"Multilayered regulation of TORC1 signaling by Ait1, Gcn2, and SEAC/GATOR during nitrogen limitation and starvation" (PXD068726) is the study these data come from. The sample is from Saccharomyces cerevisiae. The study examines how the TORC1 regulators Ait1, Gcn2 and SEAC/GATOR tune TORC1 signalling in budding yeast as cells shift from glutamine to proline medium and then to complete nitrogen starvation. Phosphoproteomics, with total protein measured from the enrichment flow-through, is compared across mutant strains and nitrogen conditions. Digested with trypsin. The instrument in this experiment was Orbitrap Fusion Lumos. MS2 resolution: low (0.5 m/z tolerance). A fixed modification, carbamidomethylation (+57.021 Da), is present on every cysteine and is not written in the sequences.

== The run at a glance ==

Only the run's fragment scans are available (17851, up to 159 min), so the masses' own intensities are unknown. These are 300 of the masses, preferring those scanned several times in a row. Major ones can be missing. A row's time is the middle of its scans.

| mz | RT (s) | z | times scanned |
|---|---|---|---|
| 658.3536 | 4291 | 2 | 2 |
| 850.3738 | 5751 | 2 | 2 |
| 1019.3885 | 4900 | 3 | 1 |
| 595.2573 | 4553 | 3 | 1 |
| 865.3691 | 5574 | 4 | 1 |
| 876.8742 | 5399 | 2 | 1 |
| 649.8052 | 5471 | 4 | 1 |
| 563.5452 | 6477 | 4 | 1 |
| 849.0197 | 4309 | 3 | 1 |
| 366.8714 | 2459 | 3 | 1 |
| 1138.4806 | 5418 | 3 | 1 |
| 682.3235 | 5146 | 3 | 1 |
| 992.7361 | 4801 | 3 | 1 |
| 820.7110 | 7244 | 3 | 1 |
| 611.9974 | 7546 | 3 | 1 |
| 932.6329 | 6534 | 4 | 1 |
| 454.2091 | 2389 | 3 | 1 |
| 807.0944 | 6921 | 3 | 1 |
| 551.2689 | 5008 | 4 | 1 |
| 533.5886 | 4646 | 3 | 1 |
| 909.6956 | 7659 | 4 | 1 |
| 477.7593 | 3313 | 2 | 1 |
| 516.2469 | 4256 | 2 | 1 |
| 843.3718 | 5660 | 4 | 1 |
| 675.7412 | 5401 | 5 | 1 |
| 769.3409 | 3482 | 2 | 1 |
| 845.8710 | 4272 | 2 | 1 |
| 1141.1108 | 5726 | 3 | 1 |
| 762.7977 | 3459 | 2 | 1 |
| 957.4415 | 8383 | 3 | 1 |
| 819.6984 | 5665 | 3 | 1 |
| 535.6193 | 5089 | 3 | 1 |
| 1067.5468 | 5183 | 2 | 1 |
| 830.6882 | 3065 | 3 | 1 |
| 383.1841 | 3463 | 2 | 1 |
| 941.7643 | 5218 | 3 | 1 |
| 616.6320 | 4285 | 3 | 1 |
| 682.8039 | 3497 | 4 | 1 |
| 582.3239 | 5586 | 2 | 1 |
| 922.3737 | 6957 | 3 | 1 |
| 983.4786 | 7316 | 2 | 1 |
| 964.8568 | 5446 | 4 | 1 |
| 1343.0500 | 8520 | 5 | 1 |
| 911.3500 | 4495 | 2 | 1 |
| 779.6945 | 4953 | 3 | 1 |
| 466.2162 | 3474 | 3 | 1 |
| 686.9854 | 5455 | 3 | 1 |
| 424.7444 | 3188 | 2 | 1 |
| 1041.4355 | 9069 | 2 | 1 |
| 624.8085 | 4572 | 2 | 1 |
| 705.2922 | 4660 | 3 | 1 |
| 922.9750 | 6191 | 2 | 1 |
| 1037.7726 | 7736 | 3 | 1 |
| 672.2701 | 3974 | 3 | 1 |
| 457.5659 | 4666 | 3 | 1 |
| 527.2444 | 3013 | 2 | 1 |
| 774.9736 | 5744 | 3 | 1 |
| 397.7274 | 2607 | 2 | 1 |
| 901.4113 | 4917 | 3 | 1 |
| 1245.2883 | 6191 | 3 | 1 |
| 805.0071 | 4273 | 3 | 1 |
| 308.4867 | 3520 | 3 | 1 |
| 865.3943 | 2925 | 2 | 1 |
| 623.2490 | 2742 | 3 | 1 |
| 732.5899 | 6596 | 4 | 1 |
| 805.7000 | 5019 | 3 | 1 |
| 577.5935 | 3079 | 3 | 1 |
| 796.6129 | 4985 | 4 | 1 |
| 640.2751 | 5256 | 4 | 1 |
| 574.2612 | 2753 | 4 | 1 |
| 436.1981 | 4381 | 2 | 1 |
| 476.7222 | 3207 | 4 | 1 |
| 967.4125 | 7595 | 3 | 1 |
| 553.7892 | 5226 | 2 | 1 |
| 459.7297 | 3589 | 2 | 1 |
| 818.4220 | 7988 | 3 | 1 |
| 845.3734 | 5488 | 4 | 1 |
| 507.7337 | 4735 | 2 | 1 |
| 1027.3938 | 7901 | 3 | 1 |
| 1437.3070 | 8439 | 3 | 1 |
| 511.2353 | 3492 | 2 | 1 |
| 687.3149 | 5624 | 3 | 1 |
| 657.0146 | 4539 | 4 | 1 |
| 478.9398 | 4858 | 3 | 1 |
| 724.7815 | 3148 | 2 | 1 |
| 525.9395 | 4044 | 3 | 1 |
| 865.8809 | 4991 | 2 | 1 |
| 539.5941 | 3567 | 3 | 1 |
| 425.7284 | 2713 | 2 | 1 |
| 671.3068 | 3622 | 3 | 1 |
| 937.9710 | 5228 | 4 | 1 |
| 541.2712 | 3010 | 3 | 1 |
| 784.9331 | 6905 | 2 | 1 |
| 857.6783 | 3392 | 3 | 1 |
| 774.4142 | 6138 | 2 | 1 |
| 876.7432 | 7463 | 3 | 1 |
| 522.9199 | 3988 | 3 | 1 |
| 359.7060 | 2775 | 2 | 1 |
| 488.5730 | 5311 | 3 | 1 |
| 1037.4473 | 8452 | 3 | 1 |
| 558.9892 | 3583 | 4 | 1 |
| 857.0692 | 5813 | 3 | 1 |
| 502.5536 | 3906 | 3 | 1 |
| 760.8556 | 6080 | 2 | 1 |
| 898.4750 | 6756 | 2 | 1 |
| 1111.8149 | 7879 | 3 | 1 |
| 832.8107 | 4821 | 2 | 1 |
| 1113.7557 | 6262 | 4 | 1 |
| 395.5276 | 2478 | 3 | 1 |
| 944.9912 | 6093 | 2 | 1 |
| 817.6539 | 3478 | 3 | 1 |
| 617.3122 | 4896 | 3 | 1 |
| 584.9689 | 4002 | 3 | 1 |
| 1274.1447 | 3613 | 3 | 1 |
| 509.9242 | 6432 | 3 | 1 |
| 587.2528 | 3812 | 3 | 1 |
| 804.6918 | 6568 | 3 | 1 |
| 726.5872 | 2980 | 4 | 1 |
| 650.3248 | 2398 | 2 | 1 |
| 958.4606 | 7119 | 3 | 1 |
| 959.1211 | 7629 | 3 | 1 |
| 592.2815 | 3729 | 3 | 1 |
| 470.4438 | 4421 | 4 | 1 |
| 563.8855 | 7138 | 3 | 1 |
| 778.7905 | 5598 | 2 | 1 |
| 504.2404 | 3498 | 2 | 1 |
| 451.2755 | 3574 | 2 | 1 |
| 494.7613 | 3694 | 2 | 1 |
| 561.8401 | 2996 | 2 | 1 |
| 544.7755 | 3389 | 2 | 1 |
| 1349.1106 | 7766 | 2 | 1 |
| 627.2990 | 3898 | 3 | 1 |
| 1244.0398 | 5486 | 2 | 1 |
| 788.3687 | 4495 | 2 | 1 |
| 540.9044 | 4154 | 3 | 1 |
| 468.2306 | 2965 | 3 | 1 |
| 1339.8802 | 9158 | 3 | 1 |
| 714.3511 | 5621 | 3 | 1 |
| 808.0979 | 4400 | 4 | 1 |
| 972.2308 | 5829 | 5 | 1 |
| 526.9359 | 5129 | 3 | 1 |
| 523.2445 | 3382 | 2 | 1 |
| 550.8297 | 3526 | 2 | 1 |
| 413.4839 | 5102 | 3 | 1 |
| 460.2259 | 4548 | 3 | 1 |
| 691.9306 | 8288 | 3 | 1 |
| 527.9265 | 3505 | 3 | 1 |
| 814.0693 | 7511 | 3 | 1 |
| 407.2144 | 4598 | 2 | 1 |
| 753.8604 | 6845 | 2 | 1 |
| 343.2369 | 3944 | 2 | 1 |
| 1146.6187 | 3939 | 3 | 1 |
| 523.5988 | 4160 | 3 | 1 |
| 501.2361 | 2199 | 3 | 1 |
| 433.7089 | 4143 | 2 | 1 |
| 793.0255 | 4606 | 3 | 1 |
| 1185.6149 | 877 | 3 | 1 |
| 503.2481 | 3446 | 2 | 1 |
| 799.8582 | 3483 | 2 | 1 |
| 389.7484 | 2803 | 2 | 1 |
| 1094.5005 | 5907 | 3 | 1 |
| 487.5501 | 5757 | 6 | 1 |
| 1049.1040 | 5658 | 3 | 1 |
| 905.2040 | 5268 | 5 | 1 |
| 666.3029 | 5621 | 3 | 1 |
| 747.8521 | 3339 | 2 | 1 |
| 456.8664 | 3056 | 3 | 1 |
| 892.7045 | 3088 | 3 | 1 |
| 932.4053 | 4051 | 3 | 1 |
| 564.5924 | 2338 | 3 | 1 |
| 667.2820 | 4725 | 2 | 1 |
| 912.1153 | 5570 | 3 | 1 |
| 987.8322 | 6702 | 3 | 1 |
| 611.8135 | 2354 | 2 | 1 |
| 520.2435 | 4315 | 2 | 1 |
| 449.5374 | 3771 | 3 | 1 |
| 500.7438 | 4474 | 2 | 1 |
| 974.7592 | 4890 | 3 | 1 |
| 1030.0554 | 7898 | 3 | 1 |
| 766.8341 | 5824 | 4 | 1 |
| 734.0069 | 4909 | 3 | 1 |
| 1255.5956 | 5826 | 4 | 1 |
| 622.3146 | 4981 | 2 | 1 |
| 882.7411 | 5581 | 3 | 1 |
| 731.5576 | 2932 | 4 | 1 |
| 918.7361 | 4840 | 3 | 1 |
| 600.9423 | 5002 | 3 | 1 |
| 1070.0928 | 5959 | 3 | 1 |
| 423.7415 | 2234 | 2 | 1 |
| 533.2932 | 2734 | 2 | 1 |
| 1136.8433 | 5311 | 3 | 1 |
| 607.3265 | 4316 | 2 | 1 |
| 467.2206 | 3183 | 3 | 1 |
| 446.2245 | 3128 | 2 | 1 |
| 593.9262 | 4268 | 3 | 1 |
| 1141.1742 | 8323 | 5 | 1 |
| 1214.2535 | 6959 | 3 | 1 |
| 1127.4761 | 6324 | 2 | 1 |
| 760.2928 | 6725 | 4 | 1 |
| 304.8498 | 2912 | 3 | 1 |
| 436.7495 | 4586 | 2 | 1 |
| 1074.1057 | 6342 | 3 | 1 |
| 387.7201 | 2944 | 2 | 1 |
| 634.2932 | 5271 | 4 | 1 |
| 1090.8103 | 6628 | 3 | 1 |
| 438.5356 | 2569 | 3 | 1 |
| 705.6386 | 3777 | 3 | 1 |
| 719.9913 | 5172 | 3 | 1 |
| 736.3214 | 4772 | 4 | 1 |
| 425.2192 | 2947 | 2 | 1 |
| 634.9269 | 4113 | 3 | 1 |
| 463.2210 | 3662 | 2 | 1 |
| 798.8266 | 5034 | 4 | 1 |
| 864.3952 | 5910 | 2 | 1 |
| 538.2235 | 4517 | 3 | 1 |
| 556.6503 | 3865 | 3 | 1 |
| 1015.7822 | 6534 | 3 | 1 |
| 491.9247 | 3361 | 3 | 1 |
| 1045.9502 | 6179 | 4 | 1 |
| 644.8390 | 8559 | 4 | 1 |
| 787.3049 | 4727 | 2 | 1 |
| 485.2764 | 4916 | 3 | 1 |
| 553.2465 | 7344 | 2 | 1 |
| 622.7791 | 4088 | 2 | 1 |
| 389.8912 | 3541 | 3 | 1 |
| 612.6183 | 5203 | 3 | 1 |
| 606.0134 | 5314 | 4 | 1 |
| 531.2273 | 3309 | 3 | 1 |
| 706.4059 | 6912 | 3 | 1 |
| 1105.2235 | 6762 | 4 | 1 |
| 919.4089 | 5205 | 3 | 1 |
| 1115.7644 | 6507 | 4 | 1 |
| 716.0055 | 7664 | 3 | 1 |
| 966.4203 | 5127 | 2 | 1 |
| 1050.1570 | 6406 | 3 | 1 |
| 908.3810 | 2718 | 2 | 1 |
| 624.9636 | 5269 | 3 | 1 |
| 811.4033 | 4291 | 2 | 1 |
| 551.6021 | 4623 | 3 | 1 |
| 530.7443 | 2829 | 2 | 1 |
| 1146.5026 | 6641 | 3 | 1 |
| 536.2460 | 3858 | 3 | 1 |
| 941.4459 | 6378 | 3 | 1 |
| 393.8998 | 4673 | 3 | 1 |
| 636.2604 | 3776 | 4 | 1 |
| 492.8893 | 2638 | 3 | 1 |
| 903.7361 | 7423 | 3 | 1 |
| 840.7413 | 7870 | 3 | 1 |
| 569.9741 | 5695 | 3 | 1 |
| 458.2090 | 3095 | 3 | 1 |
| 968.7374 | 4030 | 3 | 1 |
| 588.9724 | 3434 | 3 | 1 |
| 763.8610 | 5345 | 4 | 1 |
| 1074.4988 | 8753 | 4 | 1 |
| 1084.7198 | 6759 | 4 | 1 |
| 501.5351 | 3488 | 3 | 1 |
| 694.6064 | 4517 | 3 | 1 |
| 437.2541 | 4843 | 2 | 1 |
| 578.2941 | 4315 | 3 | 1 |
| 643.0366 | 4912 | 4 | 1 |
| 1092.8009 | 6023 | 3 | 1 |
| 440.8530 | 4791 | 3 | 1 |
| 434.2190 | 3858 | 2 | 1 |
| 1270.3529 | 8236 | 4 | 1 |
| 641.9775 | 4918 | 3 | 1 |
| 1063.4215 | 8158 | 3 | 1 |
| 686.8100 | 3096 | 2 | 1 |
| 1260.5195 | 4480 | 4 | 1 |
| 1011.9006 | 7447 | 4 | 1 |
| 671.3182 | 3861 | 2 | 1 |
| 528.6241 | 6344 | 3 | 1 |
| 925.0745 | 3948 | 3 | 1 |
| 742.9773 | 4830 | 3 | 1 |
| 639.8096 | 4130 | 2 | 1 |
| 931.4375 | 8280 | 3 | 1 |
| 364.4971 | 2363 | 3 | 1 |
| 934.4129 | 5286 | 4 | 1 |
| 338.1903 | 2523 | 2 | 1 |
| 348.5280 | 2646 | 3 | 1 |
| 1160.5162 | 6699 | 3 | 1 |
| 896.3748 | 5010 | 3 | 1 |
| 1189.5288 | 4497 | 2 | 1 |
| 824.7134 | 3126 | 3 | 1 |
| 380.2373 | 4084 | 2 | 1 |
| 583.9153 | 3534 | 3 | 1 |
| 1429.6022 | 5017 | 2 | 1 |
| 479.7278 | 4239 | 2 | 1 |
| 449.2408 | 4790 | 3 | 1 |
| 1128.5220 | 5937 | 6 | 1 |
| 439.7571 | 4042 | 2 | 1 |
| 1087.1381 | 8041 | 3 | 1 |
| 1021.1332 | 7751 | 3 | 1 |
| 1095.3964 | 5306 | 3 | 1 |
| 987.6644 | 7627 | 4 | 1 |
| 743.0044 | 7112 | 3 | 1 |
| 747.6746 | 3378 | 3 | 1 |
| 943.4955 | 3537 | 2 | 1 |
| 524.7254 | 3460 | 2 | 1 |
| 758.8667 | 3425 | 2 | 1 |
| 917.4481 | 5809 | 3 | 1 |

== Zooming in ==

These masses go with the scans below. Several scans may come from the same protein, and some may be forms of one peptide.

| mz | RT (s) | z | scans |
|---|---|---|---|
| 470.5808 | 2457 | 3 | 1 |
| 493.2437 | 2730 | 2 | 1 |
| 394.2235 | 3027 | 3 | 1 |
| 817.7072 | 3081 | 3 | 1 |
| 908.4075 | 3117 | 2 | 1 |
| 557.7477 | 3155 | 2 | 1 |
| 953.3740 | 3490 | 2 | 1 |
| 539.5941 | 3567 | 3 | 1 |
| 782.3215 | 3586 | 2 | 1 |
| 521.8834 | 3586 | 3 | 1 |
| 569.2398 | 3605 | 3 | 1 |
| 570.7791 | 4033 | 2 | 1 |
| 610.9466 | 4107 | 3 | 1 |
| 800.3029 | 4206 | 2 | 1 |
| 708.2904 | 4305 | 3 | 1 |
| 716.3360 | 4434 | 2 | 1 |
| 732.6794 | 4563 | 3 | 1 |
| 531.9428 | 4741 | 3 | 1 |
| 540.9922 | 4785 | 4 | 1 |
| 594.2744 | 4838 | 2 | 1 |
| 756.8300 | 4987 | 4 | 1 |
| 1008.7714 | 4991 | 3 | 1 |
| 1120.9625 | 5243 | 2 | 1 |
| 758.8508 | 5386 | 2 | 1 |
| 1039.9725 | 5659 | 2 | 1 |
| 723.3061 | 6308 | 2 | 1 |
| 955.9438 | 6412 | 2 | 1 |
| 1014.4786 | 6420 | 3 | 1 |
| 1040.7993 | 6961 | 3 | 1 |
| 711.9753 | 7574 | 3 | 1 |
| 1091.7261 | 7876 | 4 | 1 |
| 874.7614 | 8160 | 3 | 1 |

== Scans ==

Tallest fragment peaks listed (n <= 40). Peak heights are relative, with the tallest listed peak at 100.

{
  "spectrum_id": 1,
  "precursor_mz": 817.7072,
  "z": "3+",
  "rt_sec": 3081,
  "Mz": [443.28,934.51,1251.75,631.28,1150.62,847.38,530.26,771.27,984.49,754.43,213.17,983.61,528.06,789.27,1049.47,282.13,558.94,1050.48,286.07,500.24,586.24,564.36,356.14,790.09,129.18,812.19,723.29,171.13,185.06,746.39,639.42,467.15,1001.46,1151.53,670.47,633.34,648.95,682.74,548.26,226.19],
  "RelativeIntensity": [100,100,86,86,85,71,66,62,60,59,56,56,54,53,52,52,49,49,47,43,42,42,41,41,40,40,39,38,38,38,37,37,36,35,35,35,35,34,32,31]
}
Labelled peaks: y4 (443.28); y5 (530.26); y6 (631.28); y7 (746.39); y8 (847.38); y9 (934.51); y10 (1049.47); y11 (1150.62); y12 (1251.75); b7 (789.27); b9 (1001.46); y1-18 (129.18); y11 iso1 (1151.53)
Best match: ETNNSKDPDPTTTDSTDTSPQAK isolated at M+1 - 0.99
From: VPS4-associated protein 1 (VFA1, P40080)

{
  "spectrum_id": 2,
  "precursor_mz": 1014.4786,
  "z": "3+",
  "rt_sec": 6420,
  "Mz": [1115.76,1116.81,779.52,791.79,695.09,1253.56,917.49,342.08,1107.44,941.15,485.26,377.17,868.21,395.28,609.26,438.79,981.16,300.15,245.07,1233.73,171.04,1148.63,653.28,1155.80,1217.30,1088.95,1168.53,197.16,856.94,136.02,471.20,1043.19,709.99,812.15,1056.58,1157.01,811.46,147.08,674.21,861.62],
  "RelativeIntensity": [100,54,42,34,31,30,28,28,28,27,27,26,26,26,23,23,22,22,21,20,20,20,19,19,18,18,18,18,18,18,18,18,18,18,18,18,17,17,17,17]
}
Labelled peaks: y7 (779.52); y11 (1253.56); y21^2 (1115.76); b3 (342.08); y2-17 (245.07); y10-18 (1148.63); b25-98^2 (1233.73); a2 (147.08); y15^2 or b8 (811.46); y16^2 or y25^3 (868.21); immonium Y (136.02)
Best match: SSS(ph)PSPSTPPVTTLPSLASSYHSNTQSSR isolated at M+1 - 0.15; alternatively SSSPSPSTPPVTT(ph)LPSLASSYHSNTQSSR isolated at M+1 - 0.10; alternatively SSSPS(ph)PSTPPVTTLPSLASSYHSNTQSSR isolated at M+1 - 0.10; alternatively SSSPSPSTPPVT(ph)TLPSLASSYHSNTQSSR isolated at M+1 - 0.05
From: Protein SDS23 (SDS23, P53172), if the peptide is right

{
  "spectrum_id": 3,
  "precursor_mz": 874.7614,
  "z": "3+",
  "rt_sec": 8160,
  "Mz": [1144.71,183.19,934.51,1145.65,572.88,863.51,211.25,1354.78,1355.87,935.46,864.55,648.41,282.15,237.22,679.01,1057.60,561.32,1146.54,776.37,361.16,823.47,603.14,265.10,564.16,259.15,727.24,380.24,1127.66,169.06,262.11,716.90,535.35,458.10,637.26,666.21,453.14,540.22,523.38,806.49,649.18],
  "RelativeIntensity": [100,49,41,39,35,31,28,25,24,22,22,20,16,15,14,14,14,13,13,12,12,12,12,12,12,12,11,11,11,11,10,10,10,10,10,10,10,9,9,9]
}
Labelled peaks: y2 (262.11); y3 (361.16); y5 (561.32); y6 (648.41); y7 (776.37); y8 (863.51); y9 (934.51); y11 (1144.71); y11^2 (572.88); y13 (1354.78); b2 (265.10); b5 (666.21); y11-17 (1127.66); a2 (237.22); y8 iso1 (864.55); y11 iso1 (1145.65); y13 iso1 (1355.87)
Best match: TYS(ph)FSSSVSGNAPLPLASQSSLVSR - 0.50; alternatively TYSFS(ph)SSVSGNAPLPLASQSSLVSR - 0.20; alternatively TY(ph)SFSSSVSGNAPLPLASQSSLVSR - 0.10; alternatively T(ph)YSFSSSVSGNAPLPLASQSSLVSR - 0.05
From: Nucleoporin NUP145 (NUP145, P49687)

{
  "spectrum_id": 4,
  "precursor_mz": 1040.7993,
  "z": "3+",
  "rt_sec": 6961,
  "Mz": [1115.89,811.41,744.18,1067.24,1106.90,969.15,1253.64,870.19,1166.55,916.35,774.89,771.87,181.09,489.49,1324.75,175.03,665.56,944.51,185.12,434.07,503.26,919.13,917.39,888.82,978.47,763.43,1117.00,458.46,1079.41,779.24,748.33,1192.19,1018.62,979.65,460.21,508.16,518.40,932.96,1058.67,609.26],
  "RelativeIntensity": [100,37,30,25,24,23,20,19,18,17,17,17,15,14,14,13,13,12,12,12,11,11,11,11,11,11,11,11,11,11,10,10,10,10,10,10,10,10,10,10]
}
Labelled peaks: y7 (779.24); y8 (916.35); y9 (1079.41); y10 (1166.55); y11 (1253.64); y12 (1324.75); y15^2 (811.41); y19^2 (1018.62); y20^2 (1067.24); y21^2 (1115.89); y21^3 (744.18); y4-17 (460.21); b5-98 (508.16); y1 or b2 (175.03); y18^2 or b19-18^2 (969.15); y8 iso1 (917.39)
Best match: SSS(ph)PS(ph)PSTPPVTTLPSLASSYHSNTQSSR - 0.35; alternatively SS(ph)SPS(ph)PSTPPVTTLPSLASSYHSNTQSSR - 0.10; alternatively S(ph)SSPS(ph)PSTPPVTTLPSLASSYHSNTQSSR - 0.10; alternatively SS(ph)S(ph)PSPSTPPVTTLPSLASSYHSNTQSSR - 0.05
From: Protein SDS23 (SDS23, P53172), if the peptide is right

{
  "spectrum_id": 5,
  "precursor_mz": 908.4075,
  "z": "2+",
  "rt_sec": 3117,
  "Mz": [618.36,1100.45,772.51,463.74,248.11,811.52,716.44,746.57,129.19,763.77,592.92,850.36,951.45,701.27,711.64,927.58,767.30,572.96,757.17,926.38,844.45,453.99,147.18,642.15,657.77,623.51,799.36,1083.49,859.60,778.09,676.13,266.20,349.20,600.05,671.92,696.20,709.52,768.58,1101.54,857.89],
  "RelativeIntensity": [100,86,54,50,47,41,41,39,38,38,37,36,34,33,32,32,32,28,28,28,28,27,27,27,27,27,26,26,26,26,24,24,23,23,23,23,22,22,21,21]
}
Labelled peaks: y2 (248.11); y3 (349.20); y6 (618.36); y7 (799.36); b7 (767.30); y1-18 (129.19); y7-98 (701.27); y9-98 (951.45); y14-98^2 (772.51); b10-98 (1100.45); y1 or a2 (147.18); precursor-98^2 (859.60); b10-98 iso1 (1101.54)
Best match: SSPQDHDHLT(ph)PTATTK - 0.85
From: Oxysterol-binding protein homolog 3 (OSH3, P38713)

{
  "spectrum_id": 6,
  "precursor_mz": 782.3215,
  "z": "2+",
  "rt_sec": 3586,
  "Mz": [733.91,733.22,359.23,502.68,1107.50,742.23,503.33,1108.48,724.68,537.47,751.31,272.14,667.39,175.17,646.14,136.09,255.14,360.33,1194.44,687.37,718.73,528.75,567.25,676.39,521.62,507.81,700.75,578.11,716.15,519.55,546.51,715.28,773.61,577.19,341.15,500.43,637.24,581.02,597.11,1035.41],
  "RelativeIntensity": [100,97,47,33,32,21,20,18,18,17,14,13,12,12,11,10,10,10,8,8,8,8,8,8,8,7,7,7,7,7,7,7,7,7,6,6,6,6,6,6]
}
Labelled peaks: y1 (175.17); y2 (272.14); y3 (359.23); y5 (637.24); y7 (751.31); y9^2 (502.68); y2-17 (255.14); y3-18 (341.15); y10-18^2 (577.19); b7-98 (715.28); b11-98 (1107.50); b12-98 (1194.44); y6-18 or y12-98^2 (676.39); precursor-98^2 (733.22); immonium Y (136.09); y3 iso1 (360.33); b11-98 iso1 (1108.48)
Best match: GGYDS(ph)PRGGYDSPR - 0.90
From: Serine/arginine (SR)-type shuttling mRNA binding protein NPL3 (NPL3, Q01560)

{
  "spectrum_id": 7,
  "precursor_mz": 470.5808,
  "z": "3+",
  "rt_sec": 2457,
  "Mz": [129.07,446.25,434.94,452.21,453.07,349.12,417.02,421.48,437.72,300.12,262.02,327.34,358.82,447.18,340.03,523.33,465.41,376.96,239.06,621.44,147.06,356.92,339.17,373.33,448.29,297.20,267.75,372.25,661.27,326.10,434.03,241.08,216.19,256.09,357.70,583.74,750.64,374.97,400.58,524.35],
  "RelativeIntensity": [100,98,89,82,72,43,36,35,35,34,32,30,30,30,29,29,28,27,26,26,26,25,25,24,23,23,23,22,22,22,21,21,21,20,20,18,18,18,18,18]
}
Labelled peaks: y1 (147.06); y2 (262.02); y3 (349.12); y4 (446.25); y6 (661.27); b2 (256.09); b5 (621.44); b2-17 (239.06); b3-98 (339.17); b4-98 (452.21); b5-98 (523.33); b6-98^2 (326.10); b8-98^2 (434.03); y1-18 or b2^2 (129.07); y4 iso1 (447.18)
Best match: VRT(ph)LAQSKPSDK - 0.95; alternatively VRTLAQS(ph)KPSDK - 0.05
From: Nucleoporin NUP145 (NUP145, P49687)

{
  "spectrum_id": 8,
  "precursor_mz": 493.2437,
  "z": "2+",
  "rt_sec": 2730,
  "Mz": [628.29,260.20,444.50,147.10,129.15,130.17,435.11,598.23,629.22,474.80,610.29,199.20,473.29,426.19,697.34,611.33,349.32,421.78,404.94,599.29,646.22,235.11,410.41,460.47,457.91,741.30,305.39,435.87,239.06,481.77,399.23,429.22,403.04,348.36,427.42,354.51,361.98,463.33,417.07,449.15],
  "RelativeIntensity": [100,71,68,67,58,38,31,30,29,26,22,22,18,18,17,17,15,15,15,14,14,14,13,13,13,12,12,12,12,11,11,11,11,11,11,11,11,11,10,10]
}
Labelled peaks: y1 (147.10); y2 (260.20); b4-98 (426.19); b6-98 (628.29); b7-98 (741.30); a1 (129.15); precursor-98^2 (444.50)
Best match: RISS(ph)SDIK - 0.30; alternatively RISSS(ph)DIK - 0.30; alternatively RIS(ph)SSDIK - 0.25
From: Protein ZDS2 (ZDS2, P54786)

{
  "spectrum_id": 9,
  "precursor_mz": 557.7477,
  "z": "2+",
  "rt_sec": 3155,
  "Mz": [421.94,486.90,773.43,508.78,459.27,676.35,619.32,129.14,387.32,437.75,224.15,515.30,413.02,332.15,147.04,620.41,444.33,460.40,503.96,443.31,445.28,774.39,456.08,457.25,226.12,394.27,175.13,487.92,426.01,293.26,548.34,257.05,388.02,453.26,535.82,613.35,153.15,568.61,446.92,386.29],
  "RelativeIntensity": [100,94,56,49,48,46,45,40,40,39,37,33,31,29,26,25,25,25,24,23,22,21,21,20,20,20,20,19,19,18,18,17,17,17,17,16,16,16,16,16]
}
Labelled peaks: y3 (332.15); y4 (445.28); y6 (619.32); y7 (676.35); y8 (773.43); y8^2 (387.32); b2 (175.13); y1-18 (129.14); y2-18 (257.05); y9-98^2 (421.94); a2 or y1 (147.04); precursor-98^2 (508.78); y8 iso1 (774.39)
Best match: SSS(ph)PGSSLGQK - 0.95
From: Transcription factor tau 91 kDa subunit (TFC6, Q06339)

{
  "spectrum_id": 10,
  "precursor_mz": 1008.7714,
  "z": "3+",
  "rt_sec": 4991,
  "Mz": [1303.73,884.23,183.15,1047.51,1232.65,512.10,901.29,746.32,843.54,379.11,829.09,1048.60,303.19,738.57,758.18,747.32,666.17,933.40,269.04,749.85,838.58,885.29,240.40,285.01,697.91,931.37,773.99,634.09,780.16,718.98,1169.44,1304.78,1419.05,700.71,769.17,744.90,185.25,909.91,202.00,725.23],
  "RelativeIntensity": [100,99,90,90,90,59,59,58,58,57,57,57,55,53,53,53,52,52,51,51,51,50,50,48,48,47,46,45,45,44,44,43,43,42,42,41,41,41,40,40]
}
Labelled peaks: y2 (303.19); y6 (746.32); y9 (1047.51); y11 (1232.65); b2 (269.04); b4 (512.10); b6 (769.17); b7 (884.23); b10^2 (634.09); b3-18 (379.11); b10-98 (1169.44); y12 or b23^2 (1303.73); b7 iso1 (885.29); y9 iso1 (1048.60)
Best match: HMQDEQDS(ph)SENEPIANADSVTNIDRK isolated at M+1 - 0.50; alternatively HMQDEQDSS(ph)ENEPIANADSVTNIDRK isolated at M+1 - 0.35
From: Nucleoporin NUP145 (NUP145, P49687)

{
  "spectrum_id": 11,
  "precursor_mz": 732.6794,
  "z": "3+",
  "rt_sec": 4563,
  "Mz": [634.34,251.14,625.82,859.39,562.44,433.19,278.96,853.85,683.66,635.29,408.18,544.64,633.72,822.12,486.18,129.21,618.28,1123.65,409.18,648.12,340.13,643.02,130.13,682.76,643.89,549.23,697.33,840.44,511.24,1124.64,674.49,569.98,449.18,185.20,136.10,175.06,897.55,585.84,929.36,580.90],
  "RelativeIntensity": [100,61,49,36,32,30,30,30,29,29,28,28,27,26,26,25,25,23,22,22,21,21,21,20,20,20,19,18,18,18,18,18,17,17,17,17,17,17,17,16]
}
Labelled peaks: none made
Best match: unassigned

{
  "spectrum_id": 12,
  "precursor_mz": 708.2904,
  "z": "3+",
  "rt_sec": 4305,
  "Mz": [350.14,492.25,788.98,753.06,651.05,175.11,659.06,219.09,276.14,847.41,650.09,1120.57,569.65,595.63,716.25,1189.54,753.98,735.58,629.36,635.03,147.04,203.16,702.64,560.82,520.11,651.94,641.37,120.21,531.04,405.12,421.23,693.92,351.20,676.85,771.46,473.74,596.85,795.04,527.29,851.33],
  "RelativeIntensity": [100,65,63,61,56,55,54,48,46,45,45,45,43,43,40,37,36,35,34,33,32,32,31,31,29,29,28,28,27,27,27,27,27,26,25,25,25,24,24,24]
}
Labelled peaks: y1 (175.11); y2 (276.14); y3 (405.12); y4 (492.25); y5 (629.36); y6 (716.25); y7 (847.41); y10 (1120.57); y10^2 (560.82); y17^3 (641.37); b3 (350.14); b5 (520.11); b10^2 (531.04); y15-98^2 (788.98); a4 (421.23); b2 or y3^2 (203.16); immonium F (120.21); b3 iso1 (351.20)
Best match: SDFVATSQS(ph)GSEMSHSETR - 0.80; alternatively SDFVATS(ph)QSGSEMSHSETR - 0.15
From: Regulatory protein LEU3 (LEU3, P08638)

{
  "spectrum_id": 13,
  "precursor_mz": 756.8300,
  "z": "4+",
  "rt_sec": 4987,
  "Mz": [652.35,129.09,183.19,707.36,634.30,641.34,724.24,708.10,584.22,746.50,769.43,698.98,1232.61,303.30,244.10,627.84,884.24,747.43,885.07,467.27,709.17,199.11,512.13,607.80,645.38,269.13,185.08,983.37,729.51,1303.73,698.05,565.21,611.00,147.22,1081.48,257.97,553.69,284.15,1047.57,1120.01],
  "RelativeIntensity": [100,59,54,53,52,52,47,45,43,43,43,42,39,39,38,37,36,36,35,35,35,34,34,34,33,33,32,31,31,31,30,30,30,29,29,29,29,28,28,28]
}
Labelled peaks: y1 (147.22); y2 (303.30); y5 (645.38); y6 (746.50); y9 (1047.57); y11 (1232.61); y12 (1303.73); b2 (269.13); b3^2 (199.11); b4 (512.13); b5 (641.34); b6 (769.43); b7 (884.24); b10^2 (634.30); y1-18 (129.09)
Best match: HMQDEQDSS(ph)ENEPIANADSVTNIDRK isolated at M+1 - 0.55; alternatively HMQDEQDS(ph)SENEPIANADSVTNIDRK isolated at M+1 - 0.40
From: Nucleoporin NUP145 (NUP145, P49687)

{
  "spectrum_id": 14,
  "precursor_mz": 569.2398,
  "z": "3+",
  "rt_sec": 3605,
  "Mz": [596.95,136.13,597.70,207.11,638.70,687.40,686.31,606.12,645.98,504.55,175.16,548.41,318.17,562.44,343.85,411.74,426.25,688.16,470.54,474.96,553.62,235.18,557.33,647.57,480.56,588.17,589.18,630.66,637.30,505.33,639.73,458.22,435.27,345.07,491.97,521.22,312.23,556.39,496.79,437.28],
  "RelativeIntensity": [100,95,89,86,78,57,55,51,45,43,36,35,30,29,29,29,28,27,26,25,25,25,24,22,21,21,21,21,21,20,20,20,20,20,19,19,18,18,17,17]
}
Labelled peaks: y1 (175.16); y2 (312.23); y4 (589.18); y5 (686.31); y5^2 (343.85); y8^2 (553.62); y9^2 (597.70); y10^2 (645.98); b2 (235.18); y3-17 (458.22); y9-98^2 (548.41); y11-98^2 (687.40); b3-98 (318.17); a2 (207.11); immonium Y (136.13)
Best match: AYT(ph)PSPRS(ph)PNYHR - 0.85; alternatively AYTPS(ph)PRS(ph)PNYHR - 0.10
From: Transcriptional regulatory protein ASH1 (ASH1, P34233)

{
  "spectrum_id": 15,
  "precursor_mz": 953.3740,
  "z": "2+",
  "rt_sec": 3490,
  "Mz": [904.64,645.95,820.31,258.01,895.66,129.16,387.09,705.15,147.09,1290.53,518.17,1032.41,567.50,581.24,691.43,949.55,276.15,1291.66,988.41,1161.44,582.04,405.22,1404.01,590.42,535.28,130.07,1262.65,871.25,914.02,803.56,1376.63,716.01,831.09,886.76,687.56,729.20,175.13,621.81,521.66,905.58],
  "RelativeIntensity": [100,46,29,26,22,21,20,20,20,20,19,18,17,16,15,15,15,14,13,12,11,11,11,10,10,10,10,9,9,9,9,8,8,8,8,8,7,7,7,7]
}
Labelled peaks: y2 (276.15); y3 (405.22); y4 (518.17); y11^2 (716.01); b2 (175.13); b6 (590.42); b7 (705.15); b8 (820.31); b9 (949.55); y1-18 (129.16); y2-18 (258.01); y3-18 (387.09); y8-98 (988.41); b10-98 (1032.41); b11-98 (1161.44); b11-98^2 (581.24); b12-98 (1290.53); b12-98^2 (645.95); y1 or a2 (147.09); precursor-98^2 (904.64); b12-98 iso1 (1291.66)
Best match: SSGSRDDDET(ph)EELEEK - 0.99
From: Uncharacterized membrane protein TOS7 (TOS7, Q08157)

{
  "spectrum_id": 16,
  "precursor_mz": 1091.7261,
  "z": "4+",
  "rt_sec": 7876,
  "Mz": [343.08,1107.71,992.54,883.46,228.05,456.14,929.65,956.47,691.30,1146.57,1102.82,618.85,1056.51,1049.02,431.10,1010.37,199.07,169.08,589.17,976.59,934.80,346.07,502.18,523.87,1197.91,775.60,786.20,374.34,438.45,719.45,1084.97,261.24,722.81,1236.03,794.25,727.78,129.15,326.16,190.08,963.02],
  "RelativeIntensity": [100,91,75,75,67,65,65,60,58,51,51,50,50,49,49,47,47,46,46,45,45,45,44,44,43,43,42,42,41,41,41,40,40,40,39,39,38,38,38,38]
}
Labelled peaks: none made
Best match: unknown

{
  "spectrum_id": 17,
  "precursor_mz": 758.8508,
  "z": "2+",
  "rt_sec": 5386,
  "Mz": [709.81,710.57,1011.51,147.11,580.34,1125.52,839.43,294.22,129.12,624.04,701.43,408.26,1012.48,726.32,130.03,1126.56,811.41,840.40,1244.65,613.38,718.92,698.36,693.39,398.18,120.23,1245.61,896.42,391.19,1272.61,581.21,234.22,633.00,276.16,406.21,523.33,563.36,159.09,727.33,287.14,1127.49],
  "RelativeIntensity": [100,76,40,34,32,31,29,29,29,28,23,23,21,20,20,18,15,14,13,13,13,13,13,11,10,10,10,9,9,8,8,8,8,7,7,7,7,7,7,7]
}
Labelled peaks: y1 (147.11); y2 (294.22); y3 (408.26); y4 (523.33); y5 (580.34); y6 (693.39); y1-18 (129.12); y2-18 (276.16); y3-17 (391.19); y11-98^2 (624.04); b4-98 (398.18); b6-98 (613.38); b7-98 (726.32); b8-98 (839.43); b9-98 (896.42); b10-98 (1011.51); b11-98 (1125.52); b12-98 (1272.61); precursor-98^2 (709.81); immonium F (120.23); y5 iso1 (581.21); b7-98 iso1 (727.33); b8-98 iso1 (840.40); b10-98 iso1 (1012.48); b11-98 iso1 (1126.56)
Best match: GDS(ph)RTNLLGDNFK - 0.75; alternatively GDSRT(ph)NLLGDNFK - 0.25
From: Uncharacterized membrane protein TOS7 (TOS7, Q08157)

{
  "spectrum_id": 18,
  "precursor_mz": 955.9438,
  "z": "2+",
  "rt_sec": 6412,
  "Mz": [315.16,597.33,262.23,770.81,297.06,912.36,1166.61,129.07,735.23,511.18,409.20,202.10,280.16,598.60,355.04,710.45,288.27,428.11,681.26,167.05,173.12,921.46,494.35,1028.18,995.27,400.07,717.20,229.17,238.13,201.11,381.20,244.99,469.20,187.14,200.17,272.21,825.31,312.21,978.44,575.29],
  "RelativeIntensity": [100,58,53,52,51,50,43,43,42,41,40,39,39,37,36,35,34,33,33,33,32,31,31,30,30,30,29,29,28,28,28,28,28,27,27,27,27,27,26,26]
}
Labelled peaks: y2 (262.23); y3 (409.20); y5 (597.33); y6 (710.45); y7 (825.31); y8 (912.36); b2 (201.11); b3 (315.16); b4 (428.11); y1-18 (129.07); y2-17 (244.99); b3-18 (297.06); b5-18 (511.18); a2 (173.12); a4 (400.07)
Best match: LSNITTS(ph)TTSDISTFDK - 0.35; alternatively LSNIT(ph)TSTTSDISTFDK - 0.20; alternatively LSNITT(ph)STTSDISTFDK - 0.15; alternatively LSNITTST(ph)TSDISTFDK - 0.15
From: Uncharacterized membrane protein TOS7 (TOS7, Q08157), if the peptide is right

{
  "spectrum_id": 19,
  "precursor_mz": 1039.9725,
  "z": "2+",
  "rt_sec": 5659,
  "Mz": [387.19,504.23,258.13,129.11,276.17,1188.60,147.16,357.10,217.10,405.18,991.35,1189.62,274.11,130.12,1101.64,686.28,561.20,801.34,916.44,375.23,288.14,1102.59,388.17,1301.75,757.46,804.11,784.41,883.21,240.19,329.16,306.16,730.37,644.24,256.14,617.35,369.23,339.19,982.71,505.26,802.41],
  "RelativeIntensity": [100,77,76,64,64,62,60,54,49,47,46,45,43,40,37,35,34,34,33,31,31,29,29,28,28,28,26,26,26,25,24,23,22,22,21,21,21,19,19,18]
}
Labelled peaks: y1 (147.16); y2 (276.17); y3 (405.18); y4 (504.23); y5 (617.35); y6 (784.41); y11^2 (644.24); b2 (217.10); b3 (274.11); b4 (375.23); y1-18 (129.11); y2-18 (258.13); y3-18 (387.19); y7-98 (801.34); y8-98 (916.44); y10-98 (1101.64); y11-98 (1188.60); y12-98 (1301.75); y14-98^2 (730.37); y15-98^2 (804.11); y17-98^2 (883.21); b3-18 (256.14); b4-18 (357.10); b6-18 (561.20); precursor-98^2 (991.35); y4 iso1 (505.26); y7-98 iso1 (802.41); y10-98 iso1 (1102.59); y11-98 iso1 (1189.62)
Best match: TDGTFGTLSGKDDS(ph)IVEEK - 0.95
From: Nucleoporin NUP145 (NUP145, P49687)

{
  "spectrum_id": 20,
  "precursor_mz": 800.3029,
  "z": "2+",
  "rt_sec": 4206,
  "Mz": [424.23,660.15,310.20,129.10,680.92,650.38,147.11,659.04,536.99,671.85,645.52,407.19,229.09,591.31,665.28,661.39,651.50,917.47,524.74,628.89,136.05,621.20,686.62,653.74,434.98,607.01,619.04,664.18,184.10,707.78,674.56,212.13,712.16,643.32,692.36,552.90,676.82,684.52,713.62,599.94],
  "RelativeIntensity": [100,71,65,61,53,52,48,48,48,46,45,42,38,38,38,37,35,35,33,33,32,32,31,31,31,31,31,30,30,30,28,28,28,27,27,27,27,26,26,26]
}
Labelled peaks: y1 (147.11); y2 (310.20); y3 (424.23); b2 (229.09); y1-18 (129.10); b2-17 (212.13); immonium Y (136.05)
Best match: NNGS(ph)NTS(ph)NNINYK - 0.50; alternatively NNGS(ph)NT(ph)SNNINYK - 0.35; alternatively NNGSNT(ph)S(ph)NNINYK - 0.10
From: Uncharacterized membrane protein TOS7 (TOS7, Q08157)

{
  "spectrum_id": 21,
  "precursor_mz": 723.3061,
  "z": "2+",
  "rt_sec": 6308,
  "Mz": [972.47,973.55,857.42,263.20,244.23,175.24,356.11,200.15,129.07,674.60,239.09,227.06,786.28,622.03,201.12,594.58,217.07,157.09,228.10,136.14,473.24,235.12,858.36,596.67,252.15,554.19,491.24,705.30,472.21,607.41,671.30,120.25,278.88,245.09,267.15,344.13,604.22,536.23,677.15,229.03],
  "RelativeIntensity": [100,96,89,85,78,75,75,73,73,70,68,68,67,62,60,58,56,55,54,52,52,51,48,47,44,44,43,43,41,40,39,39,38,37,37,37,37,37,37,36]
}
Labelled peaks: y1 (175.24); b2 (263.20); b4 (491.24); y6-98 (671.30); y8-98 (857.42); y9-98 (972.47); a2 (235.12); y4 or b4-18 (473.24); precursor-98^2 (674.60); y8-98 iso1 (858.36)
Best match: FDIDADS(ph)EANLR - 0.90
From: Uncharacterized membrane protein TOS7 (TOS7, Q08157)

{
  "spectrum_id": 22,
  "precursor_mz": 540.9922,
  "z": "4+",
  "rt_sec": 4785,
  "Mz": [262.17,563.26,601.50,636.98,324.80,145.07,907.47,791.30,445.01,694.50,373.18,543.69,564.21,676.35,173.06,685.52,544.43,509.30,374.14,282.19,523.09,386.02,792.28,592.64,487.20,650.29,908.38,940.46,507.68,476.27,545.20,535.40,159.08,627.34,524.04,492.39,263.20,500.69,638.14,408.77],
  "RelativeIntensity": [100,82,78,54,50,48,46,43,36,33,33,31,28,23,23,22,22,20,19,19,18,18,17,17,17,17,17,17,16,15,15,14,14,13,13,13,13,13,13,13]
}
Labelled peaks: y2 (262.17); y8^2 (445.01); y9^2 (509.30); y10^2 (592.64); y11^2 (650.29); b2 (145.07); b5 (563.26); b5^2 (282.19); b6 (676.35); b7 (791.30); y13-98^2 (694.50); y11-98^2 or b17-98^3 (601.50); y12-98^2 or b11^2 (636.98); b5 iso1 (564.21); b7 iso1 (792.28)
Best match: SGRFDIDADS(ph)EANLRGDSR - 0.99
From: Uncharacterized membrane protein TOS7 (TOS7, Q08157)

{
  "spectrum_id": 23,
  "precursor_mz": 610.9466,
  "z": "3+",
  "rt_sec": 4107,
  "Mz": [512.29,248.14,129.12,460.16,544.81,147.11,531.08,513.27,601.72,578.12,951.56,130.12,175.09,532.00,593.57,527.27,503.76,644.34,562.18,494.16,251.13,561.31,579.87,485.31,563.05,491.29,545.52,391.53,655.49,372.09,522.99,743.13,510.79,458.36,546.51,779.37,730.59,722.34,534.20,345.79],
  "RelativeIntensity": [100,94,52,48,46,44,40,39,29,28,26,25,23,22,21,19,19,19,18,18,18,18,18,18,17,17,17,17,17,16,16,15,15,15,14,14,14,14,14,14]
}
Labelled peaks: y1 (147.11); y2 (248.14); y4 (460.16); y5 (531.08); y6 (644.34); y9 (951.56); b2 (175.09); b11^2 (593.57); b16^3 (562.18); y1-18 (129.12); y10-98^2 (510.79); b11-98^2 (544.81); b12-98^2 (601.72); b15-98^2 (743.13); precursor-98^3 (578.12)
Best match: SSVDDHAS(ph)AVHIAPDTK isolated at M+1 - 0.99
From: Oxysterol-binding protein homolog 3 (OSH3, P38713)

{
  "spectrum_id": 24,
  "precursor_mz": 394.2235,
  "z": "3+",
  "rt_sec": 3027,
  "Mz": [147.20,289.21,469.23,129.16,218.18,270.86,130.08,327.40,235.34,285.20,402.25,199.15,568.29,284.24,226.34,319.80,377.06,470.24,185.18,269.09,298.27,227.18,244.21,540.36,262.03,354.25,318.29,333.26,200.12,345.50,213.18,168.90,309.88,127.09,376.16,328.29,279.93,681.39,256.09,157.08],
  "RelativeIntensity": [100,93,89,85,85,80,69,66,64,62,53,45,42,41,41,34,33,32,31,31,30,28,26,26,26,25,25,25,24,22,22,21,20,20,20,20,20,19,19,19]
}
Labelled peaks: y1 (147.20); y2 (218.18); y3 (289.21); y4 (402.25); b2 (285.20); b4^2 (284.24); b7^3 (298.27); b3-98 (354.25); b4-98 (469.23); b4-98^2 (235.34); b6-98 (681.39); a1 or y1-18 (129.16); b4-98 iso1 (470.24)
Best match: RKS(ph)DVLIAAK - 0.99
From: Protein ZDS2 (ZDS2, P54786)

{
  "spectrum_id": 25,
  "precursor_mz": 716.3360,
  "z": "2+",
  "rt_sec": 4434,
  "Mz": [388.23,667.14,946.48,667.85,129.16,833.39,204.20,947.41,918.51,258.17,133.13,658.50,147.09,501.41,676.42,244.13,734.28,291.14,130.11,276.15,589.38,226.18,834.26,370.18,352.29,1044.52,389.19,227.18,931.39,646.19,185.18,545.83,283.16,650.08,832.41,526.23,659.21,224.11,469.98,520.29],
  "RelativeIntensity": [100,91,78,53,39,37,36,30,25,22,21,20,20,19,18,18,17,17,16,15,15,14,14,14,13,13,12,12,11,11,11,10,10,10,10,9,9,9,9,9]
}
Labelled peaks: y1 (147.09); y2 (204.20); y3 (291.14); y4 (388.23); y5 (501.41); y10^2 (589.38); b6 (832.41); b7 (931.39); b8 (1044.52); y1-18 (129.16); y4-18 (370.18); b6-98 (734.28); b7-98 (833.39); b8-98 (946.48); precursor-98^2 (667.14); y4 iso1 (389.19); b7-98 iso1 (834.26); b8-98 iso1 (947.41)
Best match: SS(ph)ERYEVLPSGK - 0.70; alternatively S(ph)SERYEVLPSGK - 0.25
From: Probable phospholipid-transporting ATPase DNF3 (DNF3, Q12674)

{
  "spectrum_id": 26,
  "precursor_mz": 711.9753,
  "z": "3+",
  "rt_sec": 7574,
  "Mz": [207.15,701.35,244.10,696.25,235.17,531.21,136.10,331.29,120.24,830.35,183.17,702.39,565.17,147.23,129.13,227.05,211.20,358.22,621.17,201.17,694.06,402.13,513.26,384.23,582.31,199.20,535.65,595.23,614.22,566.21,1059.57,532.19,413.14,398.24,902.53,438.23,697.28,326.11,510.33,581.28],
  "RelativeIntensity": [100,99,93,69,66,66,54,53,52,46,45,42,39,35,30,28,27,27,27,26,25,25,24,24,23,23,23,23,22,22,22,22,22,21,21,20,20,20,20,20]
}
Labelled peaks: y1 (147.23); y2 (244.10); y3 (331.29); y4 (402.13); y5 (531.21); y7 (701.35); y8 (830.35); y11^2 (582.31); b2 (235.17); b16^2 (902.53); y1-18 (129.13); y2-17 (227.05); y4-18 (384.23); y5-18 (513.26); a2 (207.15); immonium Y (136.10); y5 iso1 (532.19); y7 iso1 (702.39)
Best match: AYEPDLS(ph)DADFEGIEASPK - 0.98
From: Nucleoporin NUP145 (NUP145, P49687)

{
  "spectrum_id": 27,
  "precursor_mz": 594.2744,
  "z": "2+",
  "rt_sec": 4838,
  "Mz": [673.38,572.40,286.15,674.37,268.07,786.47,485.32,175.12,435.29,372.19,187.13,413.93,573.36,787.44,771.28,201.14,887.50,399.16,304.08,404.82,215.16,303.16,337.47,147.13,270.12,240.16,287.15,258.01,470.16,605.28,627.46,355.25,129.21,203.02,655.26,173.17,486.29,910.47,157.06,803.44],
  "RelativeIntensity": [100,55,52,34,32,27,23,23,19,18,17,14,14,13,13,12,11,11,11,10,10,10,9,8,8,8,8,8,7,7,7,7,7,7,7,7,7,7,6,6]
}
Labelled peaks: y2 (303.16); y3 (470.16); y6 (771.28); b2 (203.02); b3 (304.08); b6 (605.28); y1-18 (157.06); y3-98 (372.19); y4-98 (485.32); y5-98 (572.40); y6-98 (673.38); y7-98 (786.47); y8-98 (887.50); b4-18 (399.16); y1 or a2 (175.12); b3-18 or y2-17 (286.15); y4-98 iso1 (486.29); y5-98 iso1 (573.36); y6-98 iso1 (674.37)
Best match: DSTLTSIS(ph)QR - 0.98
From: Uncharacterized membrane protein TOS7 (TOS7, Q08157)

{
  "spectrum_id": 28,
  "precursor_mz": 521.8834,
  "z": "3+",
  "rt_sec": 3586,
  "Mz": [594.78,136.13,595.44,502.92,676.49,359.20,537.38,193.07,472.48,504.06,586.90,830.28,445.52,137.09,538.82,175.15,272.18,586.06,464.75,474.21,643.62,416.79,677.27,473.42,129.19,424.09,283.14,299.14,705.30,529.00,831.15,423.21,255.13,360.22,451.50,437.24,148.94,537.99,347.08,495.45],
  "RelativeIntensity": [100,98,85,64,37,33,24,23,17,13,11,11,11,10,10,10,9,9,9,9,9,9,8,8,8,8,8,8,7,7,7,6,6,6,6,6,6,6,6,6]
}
The same neutral mass as scan 6, in a different charge state and at about the same time. Shared peaks include that scan's y1, y2, y3 and y9^2.
Labelled peaks: y1 (175.15); y2 (272.18); y3 (359.20); y4 (474.21); y9^2 (502.92); y10^2 (586.06); y11^2 (643.62); y2-17 (255.13); y12-98^2 (676.49); immonium Y (136.13); y3 iso1 (360.22)
Best match: GGYDS(ph)PRGGYDSPR - 0.99
From: Serine/arginine (SR)-type shuttling mRNA binding protein NPL3 (NPL3, Q01560)

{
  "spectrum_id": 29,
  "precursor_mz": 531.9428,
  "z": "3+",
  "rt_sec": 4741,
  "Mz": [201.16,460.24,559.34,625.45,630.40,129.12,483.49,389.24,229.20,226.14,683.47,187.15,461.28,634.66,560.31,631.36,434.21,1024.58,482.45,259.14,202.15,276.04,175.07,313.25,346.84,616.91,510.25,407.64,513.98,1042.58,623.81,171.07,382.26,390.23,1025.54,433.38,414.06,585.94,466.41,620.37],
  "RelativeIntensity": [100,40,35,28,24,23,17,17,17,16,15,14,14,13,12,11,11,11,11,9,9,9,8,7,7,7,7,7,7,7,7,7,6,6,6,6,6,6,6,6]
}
Labelled peaks: y1 (175.07); y2 (276.04); y3 (389.24); y4 (460.24); y5 (559.34); y6 (630.40); y12^2 (683.47); b2 (229.20); b8^2 (482.45); y2-17 (259.14); y10-98 (1042.58); y11-98^2 (585.94); b8-98^2 (434.21); a2 (201.16); y11^2 or y12-98^2 (634.66); y4 iso1 (461.28); y5 iso1 (560.31); y6 iso1 (631.36)
Best match: DLPKSS(ph)QQAVAITR - 0.55; alternatively DLPKS(ph)SQQAVAITR - 0.40
From: Pre-mRNA-processing factor 19 (PRP19, P32523)

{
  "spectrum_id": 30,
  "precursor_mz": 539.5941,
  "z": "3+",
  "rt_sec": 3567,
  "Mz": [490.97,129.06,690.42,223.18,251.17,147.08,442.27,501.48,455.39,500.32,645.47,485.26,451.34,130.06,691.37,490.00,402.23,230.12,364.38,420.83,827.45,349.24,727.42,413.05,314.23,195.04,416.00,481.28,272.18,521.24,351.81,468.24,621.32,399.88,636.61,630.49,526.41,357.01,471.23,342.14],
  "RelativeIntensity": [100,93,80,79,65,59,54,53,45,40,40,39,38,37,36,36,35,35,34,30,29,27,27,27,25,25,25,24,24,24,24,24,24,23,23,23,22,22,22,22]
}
Labelled peaks: y1 (147.08); y3 (349.24); y7 (690.42); y8^2 (402.23); b2 (230.12); b6^2 (364.38); b10^2 (521.24); y1-18 (129.06); y13-98^2 (645.47); b8-18^2 (455.39); b13-98^2 (636.61); y7 iso1 (691.37)
Best match: TQS(ph)SKDSIGGNITTK - 0.45; alternatively TQSS(ph)KDSIGGNITTK - 0.40; alternatively TQSSKDS(ph)IGGNITTK - 0.10
From: Probable phospholipid-transporting ATPase DNF3 (DNF3, Q12674)

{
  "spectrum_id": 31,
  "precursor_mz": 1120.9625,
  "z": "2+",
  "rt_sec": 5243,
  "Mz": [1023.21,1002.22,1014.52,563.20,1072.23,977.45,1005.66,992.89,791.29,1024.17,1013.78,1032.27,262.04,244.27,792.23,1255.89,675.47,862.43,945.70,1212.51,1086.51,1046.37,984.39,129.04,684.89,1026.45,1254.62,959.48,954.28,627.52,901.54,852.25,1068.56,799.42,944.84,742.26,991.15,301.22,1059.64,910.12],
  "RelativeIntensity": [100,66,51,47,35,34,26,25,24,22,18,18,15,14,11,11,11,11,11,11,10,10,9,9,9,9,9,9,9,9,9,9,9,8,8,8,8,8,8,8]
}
Labelled peaks: b3 (301.22); b5 (563.20); b7 (791.29); b8 (862.43); b9 (977.45); y2-98 (244.27); y7-98 (799.42); y18-18^2 (1068.56); b9-18 (959.48); b10-98 (1046.37); b17-98^2 (901.54); precursor-98^2 (1072.23); b7 iso1 (792.23)
Best match: SGRFDIDADS(ph)EANLRGDS(ph)R - 0.99
From: Uncharacterized membrane protein TOS7 (TOS7, Q08157)

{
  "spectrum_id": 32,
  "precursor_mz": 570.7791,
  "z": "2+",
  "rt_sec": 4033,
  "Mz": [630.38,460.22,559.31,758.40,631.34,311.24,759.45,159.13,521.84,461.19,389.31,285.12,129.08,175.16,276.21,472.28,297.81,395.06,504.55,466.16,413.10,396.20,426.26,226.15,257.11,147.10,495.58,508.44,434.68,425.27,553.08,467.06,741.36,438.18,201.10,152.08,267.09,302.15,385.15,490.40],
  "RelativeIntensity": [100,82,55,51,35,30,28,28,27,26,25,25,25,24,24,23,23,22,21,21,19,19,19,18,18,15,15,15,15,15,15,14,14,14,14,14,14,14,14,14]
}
Labelled peaks: y1 (175.16); y2 (276.21); y3 (389.31); y4 (460.22); y5 (559.31); y6 (630.38); y7 (758.40); b3-98 (285.12); b4-98 (413.10); precursor-98^2 (521.84); y4 iso1 (461.19); y6 iso1 (631.34); y7 iso1 (759.45)
Best match: S(ph)SQQAVAITR - 0.50; alternatively SS(ph)QQAVAITR - 0.50
From: Pre-mRNA-processing factor 19 (PRP19, P32523)

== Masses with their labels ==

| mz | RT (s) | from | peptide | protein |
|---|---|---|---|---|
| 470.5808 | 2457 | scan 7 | VRT(ph)LAQSKPSDK (site uncertain) | NUP145 |
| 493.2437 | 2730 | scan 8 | RISS(ph)SDIK (site uncertain) | ZDS2 |
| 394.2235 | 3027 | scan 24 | RKS(ph)DVLIAAK | ZDS2 |
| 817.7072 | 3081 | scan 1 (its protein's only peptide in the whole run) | ETNNSKDPDPTTTDSTDTSPQAK isolated at M+1 | VFA1 (rests on one peptide) |
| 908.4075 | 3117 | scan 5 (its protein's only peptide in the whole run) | SSPQDHDHLT(ph)PTATTK | OSH3 (rests on one peptide) |
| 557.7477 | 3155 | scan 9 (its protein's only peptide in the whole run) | SSS(ph)PGSSLGQK | TFC6 (rests on one peptide) |
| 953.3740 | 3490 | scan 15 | SSGSRDDDET(ph)EELEEK | TOS7 |
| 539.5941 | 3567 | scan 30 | TQS(ph)SKDSIGGNITTK (site uncertain) | DNF3 |
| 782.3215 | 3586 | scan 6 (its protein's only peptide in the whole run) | GGYDS(ph)PRGGYDSPR | NPL3 (rests on one peptide) |
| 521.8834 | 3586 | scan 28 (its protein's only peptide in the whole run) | GGYDS(ph)PRGGYDSPR | NPL3 (rests on one peptide) |
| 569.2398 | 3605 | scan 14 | AYT(ph)PSPRS(ph)PNYHR (site uncertain) | ASH1 |
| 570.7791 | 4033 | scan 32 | S(ph)SQQAVAITR (site uncertain) | PRP19 |
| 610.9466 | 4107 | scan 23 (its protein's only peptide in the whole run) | SSVDDHAS(ph)AVHIAPDTK isolated at M+1 | OSH3 (rests on one peptide) |
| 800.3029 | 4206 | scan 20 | NNGS(ph)NTS(ph)NNINYK (site uncertain) | TOS7 |
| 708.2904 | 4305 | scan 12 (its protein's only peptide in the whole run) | SDFVATSQS(ph)GSEMSHSETR (site uncertain) | LEU3 (rests on one peptide) |
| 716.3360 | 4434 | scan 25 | SS(ph)ERYEVLPSGK (site uncertain) | DNF3 |
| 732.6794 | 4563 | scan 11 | unknown | - |
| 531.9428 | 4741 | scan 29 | DLPKSS(ph)QQAVAITR (site uncertain) | PRP19 |
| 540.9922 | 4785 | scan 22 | SGRFDIDADS(ph)EANLRGDSR | TOS7 |
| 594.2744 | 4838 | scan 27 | DSTLTSIS(ph)QR | TOS7 |
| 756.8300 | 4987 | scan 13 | HMQDEQDSS(ph)ENEPIANADSVTNIDRK isolated at M+1 (site uncertain) | NUP145 |
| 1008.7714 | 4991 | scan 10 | HMQDEQDS(ph)SENEPIANADSVTNIDRK isolated at M+1 (site uncertain) | NUP145 |
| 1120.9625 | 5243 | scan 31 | SGRFDIDADS(ph)EANLRGDS(ph)R | TOS7 |
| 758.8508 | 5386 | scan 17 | GDS(ph)RTNLLGDNFK (site uncertain) | TOS7 |
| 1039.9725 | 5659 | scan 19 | TDGTFGTLSGKDDS(ph)IVEEK | NUP145 |
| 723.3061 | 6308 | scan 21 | FDIDADS(ph)EANLR | TOS7 |
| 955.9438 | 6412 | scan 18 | LSNITTS(ph)TTSDISTFDK (only a guess) | TOS7, if the peptide is right |
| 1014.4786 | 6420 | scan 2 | SSS(ph)PSPSTPPVTTLPSLASSYHSNTQSSR isolated at M+1 (only a guess) | SDS23, if the peptide is right |
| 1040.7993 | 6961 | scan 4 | SSS(ph)PS(ph)PSTPPVTTLPSLASSYHSNTQSSR (only a guess) | SDS23, if the peptide is right |
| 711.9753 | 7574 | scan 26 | AYEPDLS(ph)DADFEGIEASPK | NUP145 |
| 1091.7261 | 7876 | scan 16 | unknown | - |
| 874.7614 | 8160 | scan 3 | TYS(ph)FSSSVSGNAPLPLASQSSLVSR (site uncertain) | NUP145 |

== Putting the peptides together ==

- Scans 3, 7, 10, 13, 19 and 26: 5 peptides of Nucleoporin NUP145 (NUP145, P49687). These scans cover residues 271-295, 396-421, 637-648 and 654-691 of its 1317 residues.
- Scans 5 and 23: 2 peptides of Oxysterol-binding protein homolog 3 (OSH3, P38713). These scans cover residues 45-61 and 343-358 of its 996 residues.
- Scans 8 and 24: 2 peptides of Protein ZDS2 (ZDS2, P54786). These scans cover residues 48-57 and 302-309 of its 942 residues.
- Scans 15, 17, 20, 21, 22, 27 and 31: 6 peptides of Uncharacterized membrane protein TOS7 (TOS7, Q08157). These scans cover residues 187-202, 215-242, 331-343 and 403-412 of its 551 residues. Scan 18 may belong here too.
- Scans 25 and 30: 2 peptides of Probable phospholipid-transporting ATPase DNF3 (DNF3, Q12674). These scans cover residues 1593-1604 and 1613-1627 of its 1656 residues.
- Scans 29 and 32: 2 peptides of Pre-mRNA-processing factor 19 (PRP19, P32523). These scans cover residues 136-149 of its 503 residues.